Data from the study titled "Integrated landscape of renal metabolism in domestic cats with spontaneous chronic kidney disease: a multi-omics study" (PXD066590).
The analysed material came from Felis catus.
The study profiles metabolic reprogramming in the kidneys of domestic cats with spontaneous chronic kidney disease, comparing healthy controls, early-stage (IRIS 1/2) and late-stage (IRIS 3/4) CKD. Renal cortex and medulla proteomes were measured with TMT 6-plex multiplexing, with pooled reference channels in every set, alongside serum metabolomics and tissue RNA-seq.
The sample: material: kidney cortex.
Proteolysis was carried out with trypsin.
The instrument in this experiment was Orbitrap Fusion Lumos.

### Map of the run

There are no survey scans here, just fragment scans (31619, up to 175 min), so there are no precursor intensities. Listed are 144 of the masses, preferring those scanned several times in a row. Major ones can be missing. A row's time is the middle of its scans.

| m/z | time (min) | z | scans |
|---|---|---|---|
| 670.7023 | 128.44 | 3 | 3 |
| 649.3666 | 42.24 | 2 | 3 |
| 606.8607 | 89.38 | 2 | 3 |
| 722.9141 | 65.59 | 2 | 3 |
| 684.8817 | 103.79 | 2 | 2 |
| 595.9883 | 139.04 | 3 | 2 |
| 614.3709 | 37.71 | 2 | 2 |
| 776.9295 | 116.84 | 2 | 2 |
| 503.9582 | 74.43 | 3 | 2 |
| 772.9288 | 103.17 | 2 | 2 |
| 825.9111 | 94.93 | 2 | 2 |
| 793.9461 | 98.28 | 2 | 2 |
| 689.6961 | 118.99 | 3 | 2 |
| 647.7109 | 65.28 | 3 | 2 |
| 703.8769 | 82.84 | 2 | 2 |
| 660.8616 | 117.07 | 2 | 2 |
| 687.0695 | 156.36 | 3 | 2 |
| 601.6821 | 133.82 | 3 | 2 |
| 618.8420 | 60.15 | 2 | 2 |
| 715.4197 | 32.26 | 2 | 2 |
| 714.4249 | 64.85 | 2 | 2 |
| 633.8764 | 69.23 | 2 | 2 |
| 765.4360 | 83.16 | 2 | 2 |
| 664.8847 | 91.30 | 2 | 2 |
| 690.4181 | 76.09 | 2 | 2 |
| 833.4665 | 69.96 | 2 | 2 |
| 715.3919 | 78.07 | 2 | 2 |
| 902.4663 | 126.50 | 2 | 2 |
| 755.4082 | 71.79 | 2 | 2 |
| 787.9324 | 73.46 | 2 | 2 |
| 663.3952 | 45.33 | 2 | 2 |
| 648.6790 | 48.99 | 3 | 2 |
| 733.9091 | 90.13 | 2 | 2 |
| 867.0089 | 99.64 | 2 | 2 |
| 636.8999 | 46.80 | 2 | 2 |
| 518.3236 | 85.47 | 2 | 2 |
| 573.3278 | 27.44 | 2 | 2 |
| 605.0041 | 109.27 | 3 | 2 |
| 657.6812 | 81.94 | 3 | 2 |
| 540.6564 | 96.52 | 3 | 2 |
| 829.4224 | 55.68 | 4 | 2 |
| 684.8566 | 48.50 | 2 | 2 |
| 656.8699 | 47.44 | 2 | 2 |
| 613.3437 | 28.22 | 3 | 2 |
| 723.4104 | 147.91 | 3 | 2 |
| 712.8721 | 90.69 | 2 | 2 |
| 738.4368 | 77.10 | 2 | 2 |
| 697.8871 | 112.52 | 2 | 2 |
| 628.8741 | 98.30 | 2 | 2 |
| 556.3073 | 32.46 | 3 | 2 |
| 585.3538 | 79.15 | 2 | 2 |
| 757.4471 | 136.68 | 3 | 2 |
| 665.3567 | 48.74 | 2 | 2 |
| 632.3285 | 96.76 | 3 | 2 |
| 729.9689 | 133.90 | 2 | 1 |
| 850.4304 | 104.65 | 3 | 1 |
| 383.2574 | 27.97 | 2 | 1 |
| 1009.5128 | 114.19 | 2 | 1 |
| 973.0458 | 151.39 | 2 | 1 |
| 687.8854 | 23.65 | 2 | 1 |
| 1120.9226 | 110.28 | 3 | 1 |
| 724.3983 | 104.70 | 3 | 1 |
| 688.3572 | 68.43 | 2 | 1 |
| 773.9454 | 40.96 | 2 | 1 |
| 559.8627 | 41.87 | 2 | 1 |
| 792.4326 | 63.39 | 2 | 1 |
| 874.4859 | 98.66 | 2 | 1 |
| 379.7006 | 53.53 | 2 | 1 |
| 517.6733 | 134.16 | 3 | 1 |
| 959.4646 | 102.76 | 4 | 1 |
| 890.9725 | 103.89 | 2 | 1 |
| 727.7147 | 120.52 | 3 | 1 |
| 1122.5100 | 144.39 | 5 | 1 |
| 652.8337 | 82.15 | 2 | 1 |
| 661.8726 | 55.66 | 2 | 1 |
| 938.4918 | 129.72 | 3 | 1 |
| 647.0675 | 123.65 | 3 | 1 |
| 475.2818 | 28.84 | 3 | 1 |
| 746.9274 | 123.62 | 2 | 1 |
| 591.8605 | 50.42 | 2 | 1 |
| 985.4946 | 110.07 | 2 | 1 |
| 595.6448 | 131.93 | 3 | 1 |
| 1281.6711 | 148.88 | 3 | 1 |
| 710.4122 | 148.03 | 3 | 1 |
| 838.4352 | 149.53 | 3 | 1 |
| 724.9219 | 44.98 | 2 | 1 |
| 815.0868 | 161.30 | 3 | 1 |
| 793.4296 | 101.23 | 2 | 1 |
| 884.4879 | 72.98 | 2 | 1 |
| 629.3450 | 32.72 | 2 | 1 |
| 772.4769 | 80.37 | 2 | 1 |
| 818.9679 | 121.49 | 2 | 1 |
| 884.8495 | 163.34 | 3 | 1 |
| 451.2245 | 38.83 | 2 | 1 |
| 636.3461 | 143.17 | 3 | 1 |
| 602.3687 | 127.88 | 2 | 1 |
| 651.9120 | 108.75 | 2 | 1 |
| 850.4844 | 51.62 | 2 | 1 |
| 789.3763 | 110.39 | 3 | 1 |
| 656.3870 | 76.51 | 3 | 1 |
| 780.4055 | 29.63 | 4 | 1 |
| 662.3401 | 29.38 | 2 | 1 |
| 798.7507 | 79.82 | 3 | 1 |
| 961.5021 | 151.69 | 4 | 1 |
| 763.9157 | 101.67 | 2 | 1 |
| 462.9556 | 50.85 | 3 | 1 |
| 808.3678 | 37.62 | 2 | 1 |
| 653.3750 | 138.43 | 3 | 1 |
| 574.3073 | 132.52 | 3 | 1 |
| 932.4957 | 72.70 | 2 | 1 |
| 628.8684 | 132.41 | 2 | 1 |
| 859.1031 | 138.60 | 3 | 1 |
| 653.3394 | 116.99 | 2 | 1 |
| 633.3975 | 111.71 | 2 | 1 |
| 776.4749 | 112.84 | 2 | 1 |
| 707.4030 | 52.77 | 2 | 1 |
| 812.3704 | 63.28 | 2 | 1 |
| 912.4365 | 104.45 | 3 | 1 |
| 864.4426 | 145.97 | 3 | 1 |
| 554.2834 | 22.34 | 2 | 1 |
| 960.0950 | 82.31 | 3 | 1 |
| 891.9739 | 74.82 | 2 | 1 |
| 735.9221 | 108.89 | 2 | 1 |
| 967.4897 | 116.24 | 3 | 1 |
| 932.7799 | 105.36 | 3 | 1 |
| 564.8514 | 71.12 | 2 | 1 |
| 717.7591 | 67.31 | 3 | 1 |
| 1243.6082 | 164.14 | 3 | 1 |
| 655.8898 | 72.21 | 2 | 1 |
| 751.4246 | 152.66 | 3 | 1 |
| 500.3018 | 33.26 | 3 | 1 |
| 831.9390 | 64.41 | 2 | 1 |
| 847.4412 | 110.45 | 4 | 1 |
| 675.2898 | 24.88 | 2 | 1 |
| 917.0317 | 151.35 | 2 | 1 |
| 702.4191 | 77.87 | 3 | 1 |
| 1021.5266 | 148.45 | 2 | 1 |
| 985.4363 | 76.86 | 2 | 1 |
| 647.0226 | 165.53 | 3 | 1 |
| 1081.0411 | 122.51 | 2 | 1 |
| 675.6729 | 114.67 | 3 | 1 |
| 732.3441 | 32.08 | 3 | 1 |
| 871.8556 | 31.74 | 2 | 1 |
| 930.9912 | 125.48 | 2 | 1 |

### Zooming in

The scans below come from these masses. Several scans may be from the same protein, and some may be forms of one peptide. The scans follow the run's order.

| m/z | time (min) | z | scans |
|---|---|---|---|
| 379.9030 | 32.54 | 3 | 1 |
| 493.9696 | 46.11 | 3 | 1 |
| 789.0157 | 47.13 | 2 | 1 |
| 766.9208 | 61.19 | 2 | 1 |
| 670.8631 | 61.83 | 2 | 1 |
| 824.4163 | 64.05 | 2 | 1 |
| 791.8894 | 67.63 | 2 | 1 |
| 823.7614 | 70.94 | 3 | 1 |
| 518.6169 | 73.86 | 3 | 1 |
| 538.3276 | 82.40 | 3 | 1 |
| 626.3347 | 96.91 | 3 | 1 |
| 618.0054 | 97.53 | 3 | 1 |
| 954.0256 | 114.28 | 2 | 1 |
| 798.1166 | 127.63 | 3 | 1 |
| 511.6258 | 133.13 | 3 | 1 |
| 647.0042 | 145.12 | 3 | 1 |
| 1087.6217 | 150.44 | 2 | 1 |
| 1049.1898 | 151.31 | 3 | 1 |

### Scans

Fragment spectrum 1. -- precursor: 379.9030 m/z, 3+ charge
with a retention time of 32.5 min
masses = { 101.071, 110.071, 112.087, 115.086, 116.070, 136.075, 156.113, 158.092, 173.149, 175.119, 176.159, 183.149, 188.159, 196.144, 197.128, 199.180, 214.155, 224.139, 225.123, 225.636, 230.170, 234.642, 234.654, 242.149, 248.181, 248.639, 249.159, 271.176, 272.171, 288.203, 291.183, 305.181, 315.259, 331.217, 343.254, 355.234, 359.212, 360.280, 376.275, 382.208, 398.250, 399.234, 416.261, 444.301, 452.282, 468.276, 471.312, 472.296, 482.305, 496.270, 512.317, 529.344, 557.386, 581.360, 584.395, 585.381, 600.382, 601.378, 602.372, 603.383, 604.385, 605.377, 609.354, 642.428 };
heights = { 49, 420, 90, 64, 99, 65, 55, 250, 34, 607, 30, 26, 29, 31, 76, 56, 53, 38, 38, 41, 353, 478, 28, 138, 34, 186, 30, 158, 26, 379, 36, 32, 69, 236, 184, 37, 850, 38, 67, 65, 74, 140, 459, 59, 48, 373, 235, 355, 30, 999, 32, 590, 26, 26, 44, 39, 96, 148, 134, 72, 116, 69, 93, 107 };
Assigned peaks:
  496.27 b2
  359.21 b1
  175.12 y1
  529.34 y4
  416.26 y3
  110.07 immonium H
  288.20 y2
  468.28 a2
  230.17 whole tag
  158.09 y1-NH3
  331.22 a1
  248.64 b2²⁺
  271.18 y2-NH3
  399.23 y3-NH3
  242.15 int IQ
  642.43 y5
  609.35 b3
  112.09 immonium R-NH3
  398.25 y3-H2O
  214.16 int IQ-CO
  101.07 immonium Q
  355.23 int LIQ
  305.18 b3²⁺
  512.32 y4-NH3
  581.36 a3
Assignment: (+229.16)-EHLIQLR
P(correct): 99%
From: Rab-GAP TBC domain-containing protein (TBC1D10A, A0ABI7YQM1)

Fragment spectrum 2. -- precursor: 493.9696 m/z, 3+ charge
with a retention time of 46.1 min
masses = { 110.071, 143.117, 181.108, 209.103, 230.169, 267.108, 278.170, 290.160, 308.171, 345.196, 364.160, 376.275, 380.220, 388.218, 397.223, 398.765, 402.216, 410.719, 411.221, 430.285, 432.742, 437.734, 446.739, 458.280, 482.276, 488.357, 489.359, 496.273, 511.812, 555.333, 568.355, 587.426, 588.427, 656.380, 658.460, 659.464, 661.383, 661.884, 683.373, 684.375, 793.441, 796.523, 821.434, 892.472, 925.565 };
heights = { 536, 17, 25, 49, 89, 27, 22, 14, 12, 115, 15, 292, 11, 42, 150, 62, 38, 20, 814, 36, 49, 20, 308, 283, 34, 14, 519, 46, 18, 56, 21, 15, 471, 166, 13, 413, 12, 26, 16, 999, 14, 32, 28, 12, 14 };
Assigned peaks:
  684.38 b4
  411.22 b5²⁺
  110.07 immonium H
  489.36 y2
  588.43 y3
  659.46 y4
  446.74 b6²⁺
  376.28 y1
  458.28 b2
  656.38 a4
  345.20 b1
  230.17 whole tag
  398.77 y5²⁺
  555.33 b3
  209.10 int HA
  496.27 b7²⁺
  402.22 b5-H2O²⁺
  430.29 a2
  796.52 y5
  821.43 b5
  267.11 int EH
  181.11 int HA-CO
  568.36 y8²⁺
  437.73 b6-H2O²⁺
  511.81 y7²⁺
  364.16 int PEH
  793.44 a5
  925.57 y6
  892.47 b6
  308.17 int HAV
Assignment: (+229.16)-DLPEHAVLK(+229.16)
P(correct): 99%
From: Uncharacterized protein (HNRNPU, A0ABI7WLZ7)

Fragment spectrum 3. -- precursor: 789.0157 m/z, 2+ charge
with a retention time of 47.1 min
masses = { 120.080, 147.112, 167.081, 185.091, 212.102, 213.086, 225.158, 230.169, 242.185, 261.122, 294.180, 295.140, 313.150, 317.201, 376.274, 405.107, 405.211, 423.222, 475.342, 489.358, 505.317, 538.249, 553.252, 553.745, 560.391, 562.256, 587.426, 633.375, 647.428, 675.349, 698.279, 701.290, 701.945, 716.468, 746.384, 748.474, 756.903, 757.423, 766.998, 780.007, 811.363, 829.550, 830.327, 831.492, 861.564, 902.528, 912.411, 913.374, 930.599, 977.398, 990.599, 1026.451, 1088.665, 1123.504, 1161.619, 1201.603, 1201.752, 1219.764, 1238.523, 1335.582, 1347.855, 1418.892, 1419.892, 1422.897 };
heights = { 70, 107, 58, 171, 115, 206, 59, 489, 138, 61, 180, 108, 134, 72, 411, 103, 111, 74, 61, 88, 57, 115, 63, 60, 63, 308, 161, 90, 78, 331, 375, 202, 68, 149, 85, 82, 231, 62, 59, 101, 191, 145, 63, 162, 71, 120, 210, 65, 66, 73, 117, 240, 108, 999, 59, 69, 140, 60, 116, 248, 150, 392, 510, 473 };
Assigned peaks:
  230.17 whole tag
  376.27 y1
  587.43 b1
  716.47 b2
  829.55 b3
  1201.75 b7
  990.60 y7
  1088.67 b6
  780.01 parent-H2O²⁺
  489.36 y2
  748.47 y5
  647.43 y4
  861.56 y6
  930.60 b4
  560.39 y3
Assignment: (+229.16)-K(+229.16)ELTSALK(+229.16)
P(correct): 99%
From: Annexin (ANXA2, A0ABI8A2I2)

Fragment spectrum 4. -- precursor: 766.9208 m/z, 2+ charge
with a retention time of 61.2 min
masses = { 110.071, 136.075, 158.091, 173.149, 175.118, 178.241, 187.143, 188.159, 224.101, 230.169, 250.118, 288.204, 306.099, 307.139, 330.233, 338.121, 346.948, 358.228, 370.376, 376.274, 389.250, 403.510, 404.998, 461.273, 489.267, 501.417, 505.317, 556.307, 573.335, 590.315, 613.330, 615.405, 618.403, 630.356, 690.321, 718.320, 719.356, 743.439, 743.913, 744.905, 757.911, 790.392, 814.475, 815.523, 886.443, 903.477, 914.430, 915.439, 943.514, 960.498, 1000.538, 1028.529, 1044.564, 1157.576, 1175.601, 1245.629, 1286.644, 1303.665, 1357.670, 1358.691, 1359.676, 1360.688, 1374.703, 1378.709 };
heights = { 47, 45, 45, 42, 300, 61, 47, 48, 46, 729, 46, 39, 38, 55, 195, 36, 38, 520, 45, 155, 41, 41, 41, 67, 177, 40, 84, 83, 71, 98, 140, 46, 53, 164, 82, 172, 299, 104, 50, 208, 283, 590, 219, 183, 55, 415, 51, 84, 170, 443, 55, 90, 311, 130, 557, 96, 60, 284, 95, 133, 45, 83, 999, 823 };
Assigned peaks:
  230.17 whole tag
  790.39 b5
  1175.60 y11
  358.23 b1
  960.50 b7
  903.48 b6
  1044.56 y10
  175.12 y1
  719.36 b4
  757.91 parent-H2O²⁺
  814.48 y8
  330.23 a1
  489.27 b2
  943.51 y9
  630.36 y6
  613.33 y6-NH3
  743.44 y7
  590.32 b3
  1245.63 b10
  556.31 y5-NH3
  573.34 y5
  461.27 a2
  886.44 b6-NH3
  158.09 y1-NH3
  389.25 y3
  288.20 y2
Assignment: (+229.16)-QMTEALGPSTIR
P(correct): 99%
From: Major vault protein (MVP, A0ABI7ZBV4)

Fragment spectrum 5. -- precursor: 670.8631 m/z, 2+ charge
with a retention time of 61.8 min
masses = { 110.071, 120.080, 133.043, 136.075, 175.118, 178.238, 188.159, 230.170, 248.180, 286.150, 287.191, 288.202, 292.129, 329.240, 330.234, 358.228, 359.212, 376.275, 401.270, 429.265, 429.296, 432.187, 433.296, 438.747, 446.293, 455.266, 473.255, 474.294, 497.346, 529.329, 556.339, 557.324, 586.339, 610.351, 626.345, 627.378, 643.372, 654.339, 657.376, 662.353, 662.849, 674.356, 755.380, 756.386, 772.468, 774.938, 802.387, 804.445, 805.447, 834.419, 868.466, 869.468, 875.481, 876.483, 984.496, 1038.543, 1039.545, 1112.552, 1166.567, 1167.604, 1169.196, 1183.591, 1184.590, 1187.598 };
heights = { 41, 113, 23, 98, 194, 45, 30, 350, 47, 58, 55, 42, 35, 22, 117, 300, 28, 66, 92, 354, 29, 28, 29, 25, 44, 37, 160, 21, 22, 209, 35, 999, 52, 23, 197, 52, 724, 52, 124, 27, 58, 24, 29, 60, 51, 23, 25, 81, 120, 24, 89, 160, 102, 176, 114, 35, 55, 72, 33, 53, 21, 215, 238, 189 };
Assigned peaks:
  230.17 whole tag
  358.23 b1
  175.12 y1
  473.26 b2
  657.38 b4
  330.23 a1
  120.08 immonium F
  875.48 b6
  136.08 immonium Y
  868.47 y7
  804.45 b5
  286.15 y2-NH3
  586.34 b3
  1038.54 b7
  755.38 y6
  662.35 parent-NH3²⁺
Assignment: (+229.16)-QDIAFAYQR
P(correct): 99%
From: Annexin (ANXA2, A0ABI8A2I2)

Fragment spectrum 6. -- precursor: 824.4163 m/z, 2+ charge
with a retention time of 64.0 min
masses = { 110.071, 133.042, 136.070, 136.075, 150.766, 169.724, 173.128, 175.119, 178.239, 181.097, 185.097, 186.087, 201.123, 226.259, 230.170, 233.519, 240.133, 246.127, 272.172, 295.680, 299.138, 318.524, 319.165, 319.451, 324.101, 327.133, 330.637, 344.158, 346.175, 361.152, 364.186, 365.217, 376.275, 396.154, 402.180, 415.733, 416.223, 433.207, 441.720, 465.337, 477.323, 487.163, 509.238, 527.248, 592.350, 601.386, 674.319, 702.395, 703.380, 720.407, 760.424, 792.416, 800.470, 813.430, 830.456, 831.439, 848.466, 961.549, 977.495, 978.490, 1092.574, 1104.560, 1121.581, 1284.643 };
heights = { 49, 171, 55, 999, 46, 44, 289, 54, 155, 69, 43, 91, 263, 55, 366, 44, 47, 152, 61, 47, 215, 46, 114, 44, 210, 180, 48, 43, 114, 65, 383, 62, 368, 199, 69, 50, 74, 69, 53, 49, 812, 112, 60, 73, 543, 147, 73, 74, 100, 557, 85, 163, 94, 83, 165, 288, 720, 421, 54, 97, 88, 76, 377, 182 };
Assigned peaks:
  136.08 immonium Y
  477.32 y2
  848.47 y5
  720.41 y4
  592.35 y3
  961.55 y6
  364.19 b3
  1121.58 y7
  376.28 y1
  230.17 whole tag
  173.13 a2
  831.44 y5-NH3
  201.12 b2
  299.14 int YY-CO
  324.10 int YC(+57.02)
  1284.64 y8
  327.13 int YY
  133.04 immonium C(cam)
  830.46 y5-H2O
  346.18 b3-H2O
  487.16 int YYC(+57.02)
  703.38 y4-NH3
  1104.56 y7-NH3
  702.40 y4-H2O
  416.22 y5-NH3²⁺
  527.25 b4
  402.18 int C(+57.02)IQ
  509.24 b4-H2O
  415.73 y5-H2O²⁺
Assignment: SLYYC(+57.02)IQQDTK(+229.16)
P(correct): 99%
From: Annexin (ANXA2, A0ABI8A2I2)

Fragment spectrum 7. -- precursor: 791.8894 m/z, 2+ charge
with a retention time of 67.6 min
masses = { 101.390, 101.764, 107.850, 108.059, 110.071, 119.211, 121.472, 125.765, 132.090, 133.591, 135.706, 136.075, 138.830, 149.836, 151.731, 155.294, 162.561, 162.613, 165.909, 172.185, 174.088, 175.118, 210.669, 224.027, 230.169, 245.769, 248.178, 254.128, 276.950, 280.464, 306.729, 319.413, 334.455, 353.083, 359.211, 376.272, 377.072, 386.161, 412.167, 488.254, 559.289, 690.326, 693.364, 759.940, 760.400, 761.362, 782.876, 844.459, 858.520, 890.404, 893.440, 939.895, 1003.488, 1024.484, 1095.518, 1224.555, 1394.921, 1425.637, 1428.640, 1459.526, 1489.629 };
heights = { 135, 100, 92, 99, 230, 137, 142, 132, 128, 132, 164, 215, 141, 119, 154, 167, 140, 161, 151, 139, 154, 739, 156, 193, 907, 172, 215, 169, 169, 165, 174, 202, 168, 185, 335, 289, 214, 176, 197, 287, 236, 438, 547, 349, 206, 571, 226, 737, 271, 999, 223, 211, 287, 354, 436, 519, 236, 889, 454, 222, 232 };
Assigned peaks:
  890.40 b6
  230.17 whole tag
  175.12 y1
  761.36 b5
  693.36 y5
  1224.56 y10
  690.33 b4
  1095.52 y9
  1024.48 y8
  359.21 b1
  1003.49 b7
  488.25 b2
  559.29 b3
  782.88 parent-H2O²⁺
  893.44 y7
  136.08 immonium Y
Assignment: (+229.16)-EEAMAEINQYR
P(correct): 99%
From: V-type proton ATPase subunit G (ATP6V1G3, A0ABI7W777)

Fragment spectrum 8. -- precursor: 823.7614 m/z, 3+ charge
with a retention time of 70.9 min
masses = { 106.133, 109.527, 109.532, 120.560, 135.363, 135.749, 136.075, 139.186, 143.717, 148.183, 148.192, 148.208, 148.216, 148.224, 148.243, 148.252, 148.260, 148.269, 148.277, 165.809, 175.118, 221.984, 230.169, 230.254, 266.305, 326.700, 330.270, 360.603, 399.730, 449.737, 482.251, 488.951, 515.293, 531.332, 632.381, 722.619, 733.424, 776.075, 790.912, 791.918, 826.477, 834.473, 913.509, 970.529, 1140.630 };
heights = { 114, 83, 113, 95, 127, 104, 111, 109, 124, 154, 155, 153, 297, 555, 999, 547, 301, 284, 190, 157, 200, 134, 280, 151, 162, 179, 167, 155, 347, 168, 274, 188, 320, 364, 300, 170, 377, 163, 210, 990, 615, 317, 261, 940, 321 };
Assigned peaks:
  970.53 y10
  826.48 y8
  733.42 b5
  531.33 b3
  1140.63 y12
  515.29 y5
  834.47 b6
  632.38 b4
  230.17 whole tag
  913.51 y9
  175.12 y1
Assignment: (+229.16)-TTVTTTM(+15.99)SSSSGLGSPTIVGSPR
P(correct): 90%
From: MARVEL domain-containing protein (MYADM, A0ABI7YKD4)

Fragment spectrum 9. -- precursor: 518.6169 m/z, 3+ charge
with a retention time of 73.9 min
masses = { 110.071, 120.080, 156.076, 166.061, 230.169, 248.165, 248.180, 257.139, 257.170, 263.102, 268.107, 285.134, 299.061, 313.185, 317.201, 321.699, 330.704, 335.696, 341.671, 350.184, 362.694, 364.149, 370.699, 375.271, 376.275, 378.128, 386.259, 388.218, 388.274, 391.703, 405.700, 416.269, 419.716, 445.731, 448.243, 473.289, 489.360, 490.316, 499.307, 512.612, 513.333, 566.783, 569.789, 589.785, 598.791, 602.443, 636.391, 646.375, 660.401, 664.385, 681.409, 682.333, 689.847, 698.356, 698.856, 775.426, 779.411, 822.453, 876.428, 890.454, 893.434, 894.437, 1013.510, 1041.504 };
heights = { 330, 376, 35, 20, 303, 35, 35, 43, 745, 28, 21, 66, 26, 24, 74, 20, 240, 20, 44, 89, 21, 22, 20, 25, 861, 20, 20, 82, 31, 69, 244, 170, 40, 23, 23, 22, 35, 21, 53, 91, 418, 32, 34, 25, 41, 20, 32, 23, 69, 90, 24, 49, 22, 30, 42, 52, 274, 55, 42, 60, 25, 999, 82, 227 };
Assigned peaks:
  894.44 b6
  376.28 y1
  257.17 y2²⁺
  513.33 y2
  120.08 immonium F
  110.07 immonium H
  230.17 whole tag
  779.41 b5
  330.70 y3²⁺
  1041.50 b7
  416.27 b2
  512.61 parent-H2O³⁺
  664.39 b4
  388.22 y4²⁺
  1013.51 a7
  317.20 b1
  660.40 y3
  285.13 int FH
  890.45 y5
  499.31 b3-H2O
  775.43 y4
  257.14 int FH-CO
  876.43 b6-H2O
  569.79 y7²⁺
  636.39 a4
  388.27 a2
  263.10 int FD
  589.79 b8²⁺
  646.38 b4-H2O
  445.73 y5²⁺
  364.15 int TFD
  378.13 int FDD
Assignment: (+229.16)-SVTFDDFHK(+229.16)
P(correct): 99%
From: Major vault protein (MVP, A0ABI7ZBV4)

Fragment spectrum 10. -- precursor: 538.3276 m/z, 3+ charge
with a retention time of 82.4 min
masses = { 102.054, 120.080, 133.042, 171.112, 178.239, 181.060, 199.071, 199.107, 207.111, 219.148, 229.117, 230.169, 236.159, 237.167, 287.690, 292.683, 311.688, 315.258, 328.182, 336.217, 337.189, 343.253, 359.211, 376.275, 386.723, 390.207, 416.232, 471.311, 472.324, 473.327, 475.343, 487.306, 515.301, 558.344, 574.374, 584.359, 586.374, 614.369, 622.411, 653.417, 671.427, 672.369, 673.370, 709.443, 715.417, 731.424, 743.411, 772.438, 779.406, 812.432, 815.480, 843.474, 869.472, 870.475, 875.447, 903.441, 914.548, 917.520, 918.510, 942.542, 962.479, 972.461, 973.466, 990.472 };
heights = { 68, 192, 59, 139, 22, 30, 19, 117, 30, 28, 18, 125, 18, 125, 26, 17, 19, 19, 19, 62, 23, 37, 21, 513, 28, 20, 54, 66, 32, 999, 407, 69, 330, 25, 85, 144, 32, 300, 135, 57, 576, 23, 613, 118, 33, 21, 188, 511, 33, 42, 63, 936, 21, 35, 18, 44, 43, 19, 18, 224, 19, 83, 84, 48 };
Assigned peaks:
  473.33 y2
  843.47 b6
  673.37 b4
  671.43 y4
  376.28 y1
  772.44 b5
  942.54 b7
  171.11 int VA
  230.17 whole tag
  237.17 y2²⁺
  199.11 int PT
  574.37 y3
  471.31 b2
  815.48 a6
  336.22 y4²⁺
  653.42 y4-H2O
  914.55 a7
  343.25 b1
  287.69 y3²⁺
  558.34 b3
  315.26 a1
Assignment: (+229.16)-LQSDVAVPTPK(+229.16)
P(correct): 99%
From: Enoyl reductase (ER) domain-containing protein (CRYZ, A0ABI7XTE9)

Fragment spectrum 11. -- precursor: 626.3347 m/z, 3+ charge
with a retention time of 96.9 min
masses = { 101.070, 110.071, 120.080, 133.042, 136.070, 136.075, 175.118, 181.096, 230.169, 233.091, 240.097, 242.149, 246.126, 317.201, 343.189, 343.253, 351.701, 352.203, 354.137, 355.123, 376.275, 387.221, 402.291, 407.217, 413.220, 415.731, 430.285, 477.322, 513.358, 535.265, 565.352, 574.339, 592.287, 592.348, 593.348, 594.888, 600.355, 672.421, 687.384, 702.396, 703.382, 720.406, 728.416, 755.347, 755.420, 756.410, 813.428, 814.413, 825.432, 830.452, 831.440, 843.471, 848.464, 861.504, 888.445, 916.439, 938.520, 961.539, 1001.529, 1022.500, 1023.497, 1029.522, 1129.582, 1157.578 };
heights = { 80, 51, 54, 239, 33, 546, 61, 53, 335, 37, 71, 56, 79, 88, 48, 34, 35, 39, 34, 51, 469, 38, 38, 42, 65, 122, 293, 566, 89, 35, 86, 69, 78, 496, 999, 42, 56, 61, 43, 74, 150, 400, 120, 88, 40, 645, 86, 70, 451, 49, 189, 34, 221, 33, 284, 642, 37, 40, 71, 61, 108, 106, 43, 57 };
Against scan 6, the neutral mass is about 229.16 Da heavier. The peaks in common include that scan's y1, y2, y3, y4, y5 and y6. Moved by the same mass: scan 6's b2 to 430.29, b3 to 593.35, b4 to 756.41.
Assigned peaks:
  593.35 b3
  756.41 b4
  916.44 b5
  477.32 y2
  136.08 immonium Y
  592.35 y3
  376.28 y1
  720.41 y4
  230.17 whole tag
  430.29 b2
  888.45 a5
  133.04 immonium C(cam)
  848.46 y5
  831.44 y5-NH3
  703.38 y4-NH3
  415.73 y5-H2O²⁺
  728.42 a4
  1029.52 b6
  317.20 b1
  565.35 a3
  101.07 immonium Q
  702.40 y4-H2O
  1001.53 a6
  574.34 y3-H2O
  1157.58 b7
  242.15 int IQ
  830.45 y5-H2O
  1129.58 a7
  961.54 y6
  402.29 a2
  351.70 y4-H2O²⁺
Assignment: (+229.16)-SLYYC(+57.02)IQQDTK(+229.16)
P(correct): 99%
From: Annexin (ANXA2, A0ABI8A2I2)

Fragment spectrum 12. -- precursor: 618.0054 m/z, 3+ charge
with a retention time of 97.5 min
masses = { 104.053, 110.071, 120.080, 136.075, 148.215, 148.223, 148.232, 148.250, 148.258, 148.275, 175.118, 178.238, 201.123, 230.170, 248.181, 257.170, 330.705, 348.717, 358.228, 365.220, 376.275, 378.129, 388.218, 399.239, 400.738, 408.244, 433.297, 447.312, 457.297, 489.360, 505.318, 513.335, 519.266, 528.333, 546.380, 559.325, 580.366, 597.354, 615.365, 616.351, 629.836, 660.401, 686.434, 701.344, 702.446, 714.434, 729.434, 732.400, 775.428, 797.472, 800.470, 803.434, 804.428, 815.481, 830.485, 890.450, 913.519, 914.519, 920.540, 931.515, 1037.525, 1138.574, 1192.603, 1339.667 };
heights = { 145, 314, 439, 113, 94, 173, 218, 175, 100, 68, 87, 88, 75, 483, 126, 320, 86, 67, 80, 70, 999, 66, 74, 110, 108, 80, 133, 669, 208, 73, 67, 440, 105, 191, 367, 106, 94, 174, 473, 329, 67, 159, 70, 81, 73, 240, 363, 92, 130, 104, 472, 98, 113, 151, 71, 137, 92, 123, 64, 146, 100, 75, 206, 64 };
Against scan 9, the neutral mass is about 298.17 Da heavier. Shared peaks include that scan's y1, y2, y2²⁺, y3, y3²⁺, y4, y4²⁺ and y5. Shifted by that mass: scan 9's b1 to 615.37 (b5 here), b2 to 714.43 (b6 here), b6 to 1192.60 (b10 here), b7 to 1339.67 (b11 here).
Assigned peaks:
  376.28 y1
  230.17 whole tag
  615.37 b5
  513.34 y2
  120.08 immonium F
  257.17 y2²⁺
  110.07 immonium H
  714.43 b6
  457.30 b3
  1192.60 b10
  528.33 b4
  597.35 b5-H2O
  660.40 y3
  815.48 b7
  890.45 y5
  775.43 y4
  519.27 y6²⁺
  797.47 b7-H2O
  1037.53 y6
  330.71 y3²⁺
  358.23 b2
  201.12 int VT
  1138.57 y7
  388.22 y4²⁺
  686.43 a6
  378.13 int FDD
  1339.67 b11
Assignment: (+229.16)-GAVASVTFDDFHK(+229.16)
P(correct): 99%
From: Major vault protein (MVP, A0ABI7ZBV4)
Apparently also in the isolation window: (+229.16)-SEIGIAMGSGTAVAK(+229.16) (3+), giving y2 447.31, y3 546.38, b3 559.33, b4 616.35, b5 729.43, b6 800.47, b7 931.52

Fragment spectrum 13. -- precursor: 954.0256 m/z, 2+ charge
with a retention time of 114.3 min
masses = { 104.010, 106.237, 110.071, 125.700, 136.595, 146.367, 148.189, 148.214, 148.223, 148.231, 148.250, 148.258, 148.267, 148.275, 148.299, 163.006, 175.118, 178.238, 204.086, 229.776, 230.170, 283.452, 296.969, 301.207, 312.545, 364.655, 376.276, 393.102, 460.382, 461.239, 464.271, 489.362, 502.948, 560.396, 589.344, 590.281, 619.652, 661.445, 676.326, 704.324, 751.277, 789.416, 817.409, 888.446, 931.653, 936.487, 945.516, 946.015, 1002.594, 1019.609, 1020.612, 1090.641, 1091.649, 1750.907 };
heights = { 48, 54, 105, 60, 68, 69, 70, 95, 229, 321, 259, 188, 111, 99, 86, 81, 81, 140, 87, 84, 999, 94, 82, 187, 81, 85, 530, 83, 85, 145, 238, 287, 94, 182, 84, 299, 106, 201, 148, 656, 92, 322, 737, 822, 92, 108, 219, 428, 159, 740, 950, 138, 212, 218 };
Assigned peaks:
  230.17 whole tag
  1020.61 y7 13C
  888.45 b6
  1019.61 y7
  817.41 b5
  704.32 b4
  376.28 y1
  946.02 parent-NH3²⁺ 13C
  789.42 a5
  590.28 b3
  489.36 y2
  945.52 parent-NH3²⁺
  661.45 y4
  301.21 b1
  560.40 y3
  676.33 a4
  461.24 b2
  1090.64 y8
Assignment: (+229.16)-AC(+57.02)ENLAPFNTALK(+229.16)
P(correct): 99%
From: Aminoacyl tRNA synthase complex-interacting multifunctional protein 2 (AIMP2, A0ABI7WM67)

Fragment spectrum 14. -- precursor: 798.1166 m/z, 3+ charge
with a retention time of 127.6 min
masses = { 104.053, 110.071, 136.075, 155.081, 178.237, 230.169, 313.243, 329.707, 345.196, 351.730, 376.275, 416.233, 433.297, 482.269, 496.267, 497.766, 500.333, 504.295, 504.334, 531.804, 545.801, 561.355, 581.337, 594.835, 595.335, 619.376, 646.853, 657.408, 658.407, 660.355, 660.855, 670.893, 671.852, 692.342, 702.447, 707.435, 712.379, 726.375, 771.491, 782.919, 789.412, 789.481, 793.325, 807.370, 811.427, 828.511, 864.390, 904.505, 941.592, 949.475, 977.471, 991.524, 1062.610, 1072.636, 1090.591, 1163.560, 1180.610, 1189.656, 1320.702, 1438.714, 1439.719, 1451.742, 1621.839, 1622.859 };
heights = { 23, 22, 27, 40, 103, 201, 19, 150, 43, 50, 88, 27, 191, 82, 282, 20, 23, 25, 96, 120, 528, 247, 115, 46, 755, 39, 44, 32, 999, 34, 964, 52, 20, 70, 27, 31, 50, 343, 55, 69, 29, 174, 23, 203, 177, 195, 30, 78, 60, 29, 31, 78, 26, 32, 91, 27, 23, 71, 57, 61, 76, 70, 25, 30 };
Assigned peaks:
  658.41 y5
  660.86 b7²⁺
  595.34 b6²⁺
  545.80 b5²⁺
  726.38 b8²⁺
  496.27 b4²⁺
  561.36 y4
  230.17 whole tag
  828.51 y7
  433.30 y2
  811.43 b10²⁺
  329.71 y5²⁺
  504.33 y3
  1090.59 b5
  376.28 y1
  991.52 b4
  1189.66 b6
  1451.74 b8
  782.92 b9²⁺
  941.59 y8
  1320.70 b7
  771.49 y6
  351.73 b2²⁺
  155.08 int PG
  1072.64 y9
  702.45 b2
  1621.84 b10
  104.05 immonium M
Assignment: (+229.16)-K(+229.16)DC(+57.02)EVVMMIGLPGAGK(+229.16)
P(correct): 99%
From: Uncharacterized protein (HNRNPU, A0ABI7WLZ7)

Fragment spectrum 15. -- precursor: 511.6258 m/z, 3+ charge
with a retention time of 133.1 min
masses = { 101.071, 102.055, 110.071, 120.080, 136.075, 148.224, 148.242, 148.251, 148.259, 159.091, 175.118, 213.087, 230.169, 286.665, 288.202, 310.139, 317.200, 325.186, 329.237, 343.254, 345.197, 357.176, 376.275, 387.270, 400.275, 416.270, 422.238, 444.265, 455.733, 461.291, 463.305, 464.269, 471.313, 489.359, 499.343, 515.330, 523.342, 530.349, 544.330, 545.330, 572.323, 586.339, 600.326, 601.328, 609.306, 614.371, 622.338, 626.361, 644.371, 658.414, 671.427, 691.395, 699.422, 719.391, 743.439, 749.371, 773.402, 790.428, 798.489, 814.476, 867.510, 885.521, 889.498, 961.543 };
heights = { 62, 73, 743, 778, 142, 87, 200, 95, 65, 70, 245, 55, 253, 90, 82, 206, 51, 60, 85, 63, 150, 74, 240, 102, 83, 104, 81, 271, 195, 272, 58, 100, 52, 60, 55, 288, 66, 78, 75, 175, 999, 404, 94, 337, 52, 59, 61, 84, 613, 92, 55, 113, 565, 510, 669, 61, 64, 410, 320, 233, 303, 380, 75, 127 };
Assigned peaks:
  572.32 b3
  120.08 immonium F
  743.44 y6
  644.37 y5
  719.39 b4
  790.43 b5
  515.33 y4
  444.27 b2
  230.17 whole tag
  175.12 y1
  814.48 y7
  345.20 b1
  961.54 y8
  691.40 a4
  416.27 a2
  387.27 y3
  626.36 y5-H2O
  288.20 y2
  544.33 a3
  889.50 b6
  357.18 int VEQ
  102.06 immonium E
  773.40 b5-NH3
  101.07 immonium Q
  317.20 a1
Assignment: (+229.16)-DVQFAVEQVLR
P(correct): 99%
From: Acylamino-acid-releasing enzyme (RNF123, A0ABI7ZM50)

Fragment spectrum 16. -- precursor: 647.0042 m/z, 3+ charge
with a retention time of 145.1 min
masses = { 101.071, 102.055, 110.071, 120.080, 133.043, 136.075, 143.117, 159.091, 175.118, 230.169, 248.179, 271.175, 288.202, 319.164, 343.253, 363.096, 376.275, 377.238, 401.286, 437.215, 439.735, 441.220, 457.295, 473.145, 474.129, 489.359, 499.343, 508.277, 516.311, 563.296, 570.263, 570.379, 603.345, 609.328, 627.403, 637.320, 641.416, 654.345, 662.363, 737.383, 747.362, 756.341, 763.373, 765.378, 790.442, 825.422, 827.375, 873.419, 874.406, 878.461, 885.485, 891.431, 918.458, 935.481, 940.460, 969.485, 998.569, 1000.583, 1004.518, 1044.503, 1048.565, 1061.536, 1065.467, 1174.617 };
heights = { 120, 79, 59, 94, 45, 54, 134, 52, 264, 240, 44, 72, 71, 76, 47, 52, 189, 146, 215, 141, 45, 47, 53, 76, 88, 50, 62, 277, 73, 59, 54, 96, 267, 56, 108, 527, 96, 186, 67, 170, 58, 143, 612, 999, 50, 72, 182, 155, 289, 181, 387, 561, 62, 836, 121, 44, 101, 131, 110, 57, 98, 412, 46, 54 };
Assigned peaks:
  765.38 b4
  935.48 b6
  763.37 y6
  891.43 y7
  637.32 b3
  1061.54 y9
  874.41 y7-NH3
  508.28 b2
  603.35 y5
  175.12 y1
  230.17 whole tag
  401.29 y3
  878.46 b5
  737.38 a4
  873.42 y7-H2O
  377.24 b1
  437.22 y7-H2O²⁺
  101.07 immonium Q
  1004.52 y8
  1048.57 b7
  120.08 immonium F
  102.06 immonium E
  516.31 y4
  271.18 y2-NH3
  288.20 y2
  918.46 b6-NH3
  747.36 b4-H2O
  1044.50 y9-NH3
  609.33 a3
  1174.62 y10
  363.10 int C(+57.02)SD
  133.04 immonium C(cam)
Assignment: (+229.16)-FMEQLGIQC(+57.02)SDLLR
P(correct): 99%
From: a variant or close relative of UDP-glucuronosyltransferase (UGT3A2, A0ABI7Y5G0)
Apparently also in the isolation window: (+229.16)-INLAEDILAWEHER (3+), giving y3 441.22, b2 457.30, y4 570.26, b3 570.38, b4 641.42, y5 756.34, y6 827.38, b6 885.49, y7 940.46, b7 998.57

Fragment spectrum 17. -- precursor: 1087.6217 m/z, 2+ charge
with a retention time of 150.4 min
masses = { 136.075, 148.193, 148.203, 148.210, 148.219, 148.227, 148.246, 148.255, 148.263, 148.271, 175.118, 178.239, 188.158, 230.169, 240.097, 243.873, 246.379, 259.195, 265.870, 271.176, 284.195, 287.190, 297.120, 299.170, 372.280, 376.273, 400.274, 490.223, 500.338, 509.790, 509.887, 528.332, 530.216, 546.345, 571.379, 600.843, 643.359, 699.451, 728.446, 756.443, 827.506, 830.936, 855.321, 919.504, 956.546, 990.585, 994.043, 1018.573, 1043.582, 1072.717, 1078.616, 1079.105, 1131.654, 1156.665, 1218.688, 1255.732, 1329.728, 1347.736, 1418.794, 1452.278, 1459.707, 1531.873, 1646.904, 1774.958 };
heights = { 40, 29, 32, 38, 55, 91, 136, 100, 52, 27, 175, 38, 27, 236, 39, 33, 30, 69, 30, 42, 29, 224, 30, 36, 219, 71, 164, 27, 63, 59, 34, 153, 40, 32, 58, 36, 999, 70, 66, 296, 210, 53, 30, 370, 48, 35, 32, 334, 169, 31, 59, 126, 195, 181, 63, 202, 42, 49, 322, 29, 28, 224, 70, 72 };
Assigned peaks:
  643.36 b4
  919.50 b6
  1018.57 b7
  1418.79 y12
  756.44 b5
  230.17 whole tag
  1531.87 y13
  287.19 b1
  372.28 a2
  827.51 y7
  1255.73 y11
  1131.65 b8
  1156.67 y10
  175.12 y1
  1043.58 y9
  400.27 b2
  528.33 b3
  1079.11 parent-NH3²⁺
  1774.96 y15
  699.45 y6
  1646.90 y14
  259.20 a1
  728.45 a5
  500.34 a3
  1218.69 b9
  1078.62 parent-H2O²⁺
  1347.74 b10
  956.55 y8
  1329.73 b10-H2O
  271.18 y2-NH3
  136.08 immonium Y
  299.17 int QGL
  990.59 a7
  284.20 int GLL
Assignment: (+229.16)-GIQDIYVLSEQQGLLLR
P(correct): 99%
From: Major vault protein (MVP, A0ABI7ZBV4)

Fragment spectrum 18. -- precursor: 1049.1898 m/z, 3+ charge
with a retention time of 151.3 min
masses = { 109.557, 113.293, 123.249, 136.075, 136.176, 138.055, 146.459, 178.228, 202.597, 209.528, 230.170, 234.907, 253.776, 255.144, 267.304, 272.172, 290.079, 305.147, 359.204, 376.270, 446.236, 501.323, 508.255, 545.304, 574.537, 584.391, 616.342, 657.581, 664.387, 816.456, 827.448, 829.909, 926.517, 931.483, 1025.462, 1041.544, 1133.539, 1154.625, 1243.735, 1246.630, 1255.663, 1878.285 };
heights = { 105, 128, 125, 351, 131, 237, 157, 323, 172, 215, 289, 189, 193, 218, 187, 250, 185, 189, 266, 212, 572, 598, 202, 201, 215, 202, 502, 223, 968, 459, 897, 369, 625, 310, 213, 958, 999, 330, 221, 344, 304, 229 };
Assigned peaks:
  1133.54 y11
  664.39 b4
  1041.54 b7
  827.45 b5
  926.52 b6
  501.32 b3
  446.24 y4
  616.34 y6
  816.46 y8
  136.08 immonium Y
  1246.63 y12
  1154.63 b8
  931.48 y9
  230.17 whole tag
  359.20 y3
  272.17 y2
  255.14 y2-NH3
  545.30 y5
  290.08 int C(+57.02)E
Assignment: (+229.16)-SALYYVDLTGGQC(+57.02)ELLSDDSLAVSSPR
P(correct): 99%
From: Acylamino-acid-releasing enzyme (RNF123, A0ABI7ZM50)

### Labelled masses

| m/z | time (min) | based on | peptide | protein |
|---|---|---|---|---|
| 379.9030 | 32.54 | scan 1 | (+229.16)-EHLIQLR | TBC1D10A |
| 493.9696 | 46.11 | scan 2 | (+229.16)-DLPEHAVLK(+229.16) | HNRNPU |
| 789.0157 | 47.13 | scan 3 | (+229.16)-K(+229.16)ELTSALK(+229.16) | ANXA2 |
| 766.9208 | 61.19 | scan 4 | (+229.16)-QMTEALGPSTIR | MVP |
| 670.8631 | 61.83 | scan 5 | (+229.16)-QDIAFAYQR | ANXA2 |
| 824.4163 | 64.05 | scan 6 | SLYYC(+57.02)IQQDTK(+229.16) | ANXA2 |
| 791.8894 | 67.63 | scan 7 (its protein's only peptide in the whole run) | (+229.16)-EEAMAEINQYR | ATP6V1G3 (rests on one peptide) |
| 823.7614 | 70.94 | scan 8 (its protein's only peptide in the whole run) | (+229.16)-TTVTTTM(+15.99)SSSSGLGSPTIVGSPR | MYADM (rests on one peptide) |
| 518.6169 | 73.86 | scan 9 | (+229.16)-SVTFDDFHK(+229.16) | MVP |
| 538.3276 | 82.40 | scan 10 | (+229.16)-LQSDVAVPTPK(+229.16) | CRYZ |
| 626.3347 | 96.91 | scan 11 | (+229.16)-SLYYC(+57.02)IQQDTK(+229.16) | ANXA2 |
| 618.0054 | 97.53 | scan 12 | (+229.16)-GAVASVTFDDFHK(+229.16) | MVP |
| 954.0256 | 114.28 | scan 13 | (+229.16)-AC(+57.02)ENLAPFNTALK(+229.16) | AIMP2 |
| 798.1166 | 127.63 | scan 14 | (+229.16)-K(+229.16)DC(+57.02)EVVMMIGLPGAGK(+229.16) | HNRNPU |
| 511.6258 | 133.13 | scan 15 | (+229.16)-DVQFAVEQVLR | RNF123 |
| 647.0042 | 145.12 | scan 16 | (+229.16)-FMEQLGIQC(+57.02)SDLLR | a variant or close relative of UGT3A2 |
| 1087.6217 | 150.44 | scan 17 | (+229.16)-GIQDIYVLSEQQGLLLR | MVP |
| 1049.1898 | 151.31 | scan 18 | (+229.16)-SALYYVDLTGGQC(+57.02)ELLSDDSLAVSSPR | RNF123 |

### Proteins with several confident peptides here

- Scans 2 and 14: 2 peptides of Uncharacterized protein (HNRNPU, A0ABI7WLZ7). These scans cover residues 476-491 and 608-616 of its 814 residues.
- Scans 3, 5, 6 and 11: 3 peptides of Annexin (ANXA2, A0ABI8A2I2). These scans cover residues 97-105, 109-116 and 342-352 of its 367 residues.
- Scans 4, 9, 12 and 17: 4 peptides of Major vault protein (MVP, A0ABI7ZBV4). These scans cover residues 319-335, 581-593 and 797-808 of its 890 residues.
- Scans 15 and 18: 2 peptides of Acylamino-acid-releasing enzyme (RNF123, A0ABI7ZM50). These scans cover residues 305-331 and 587-597 of its 757 residues.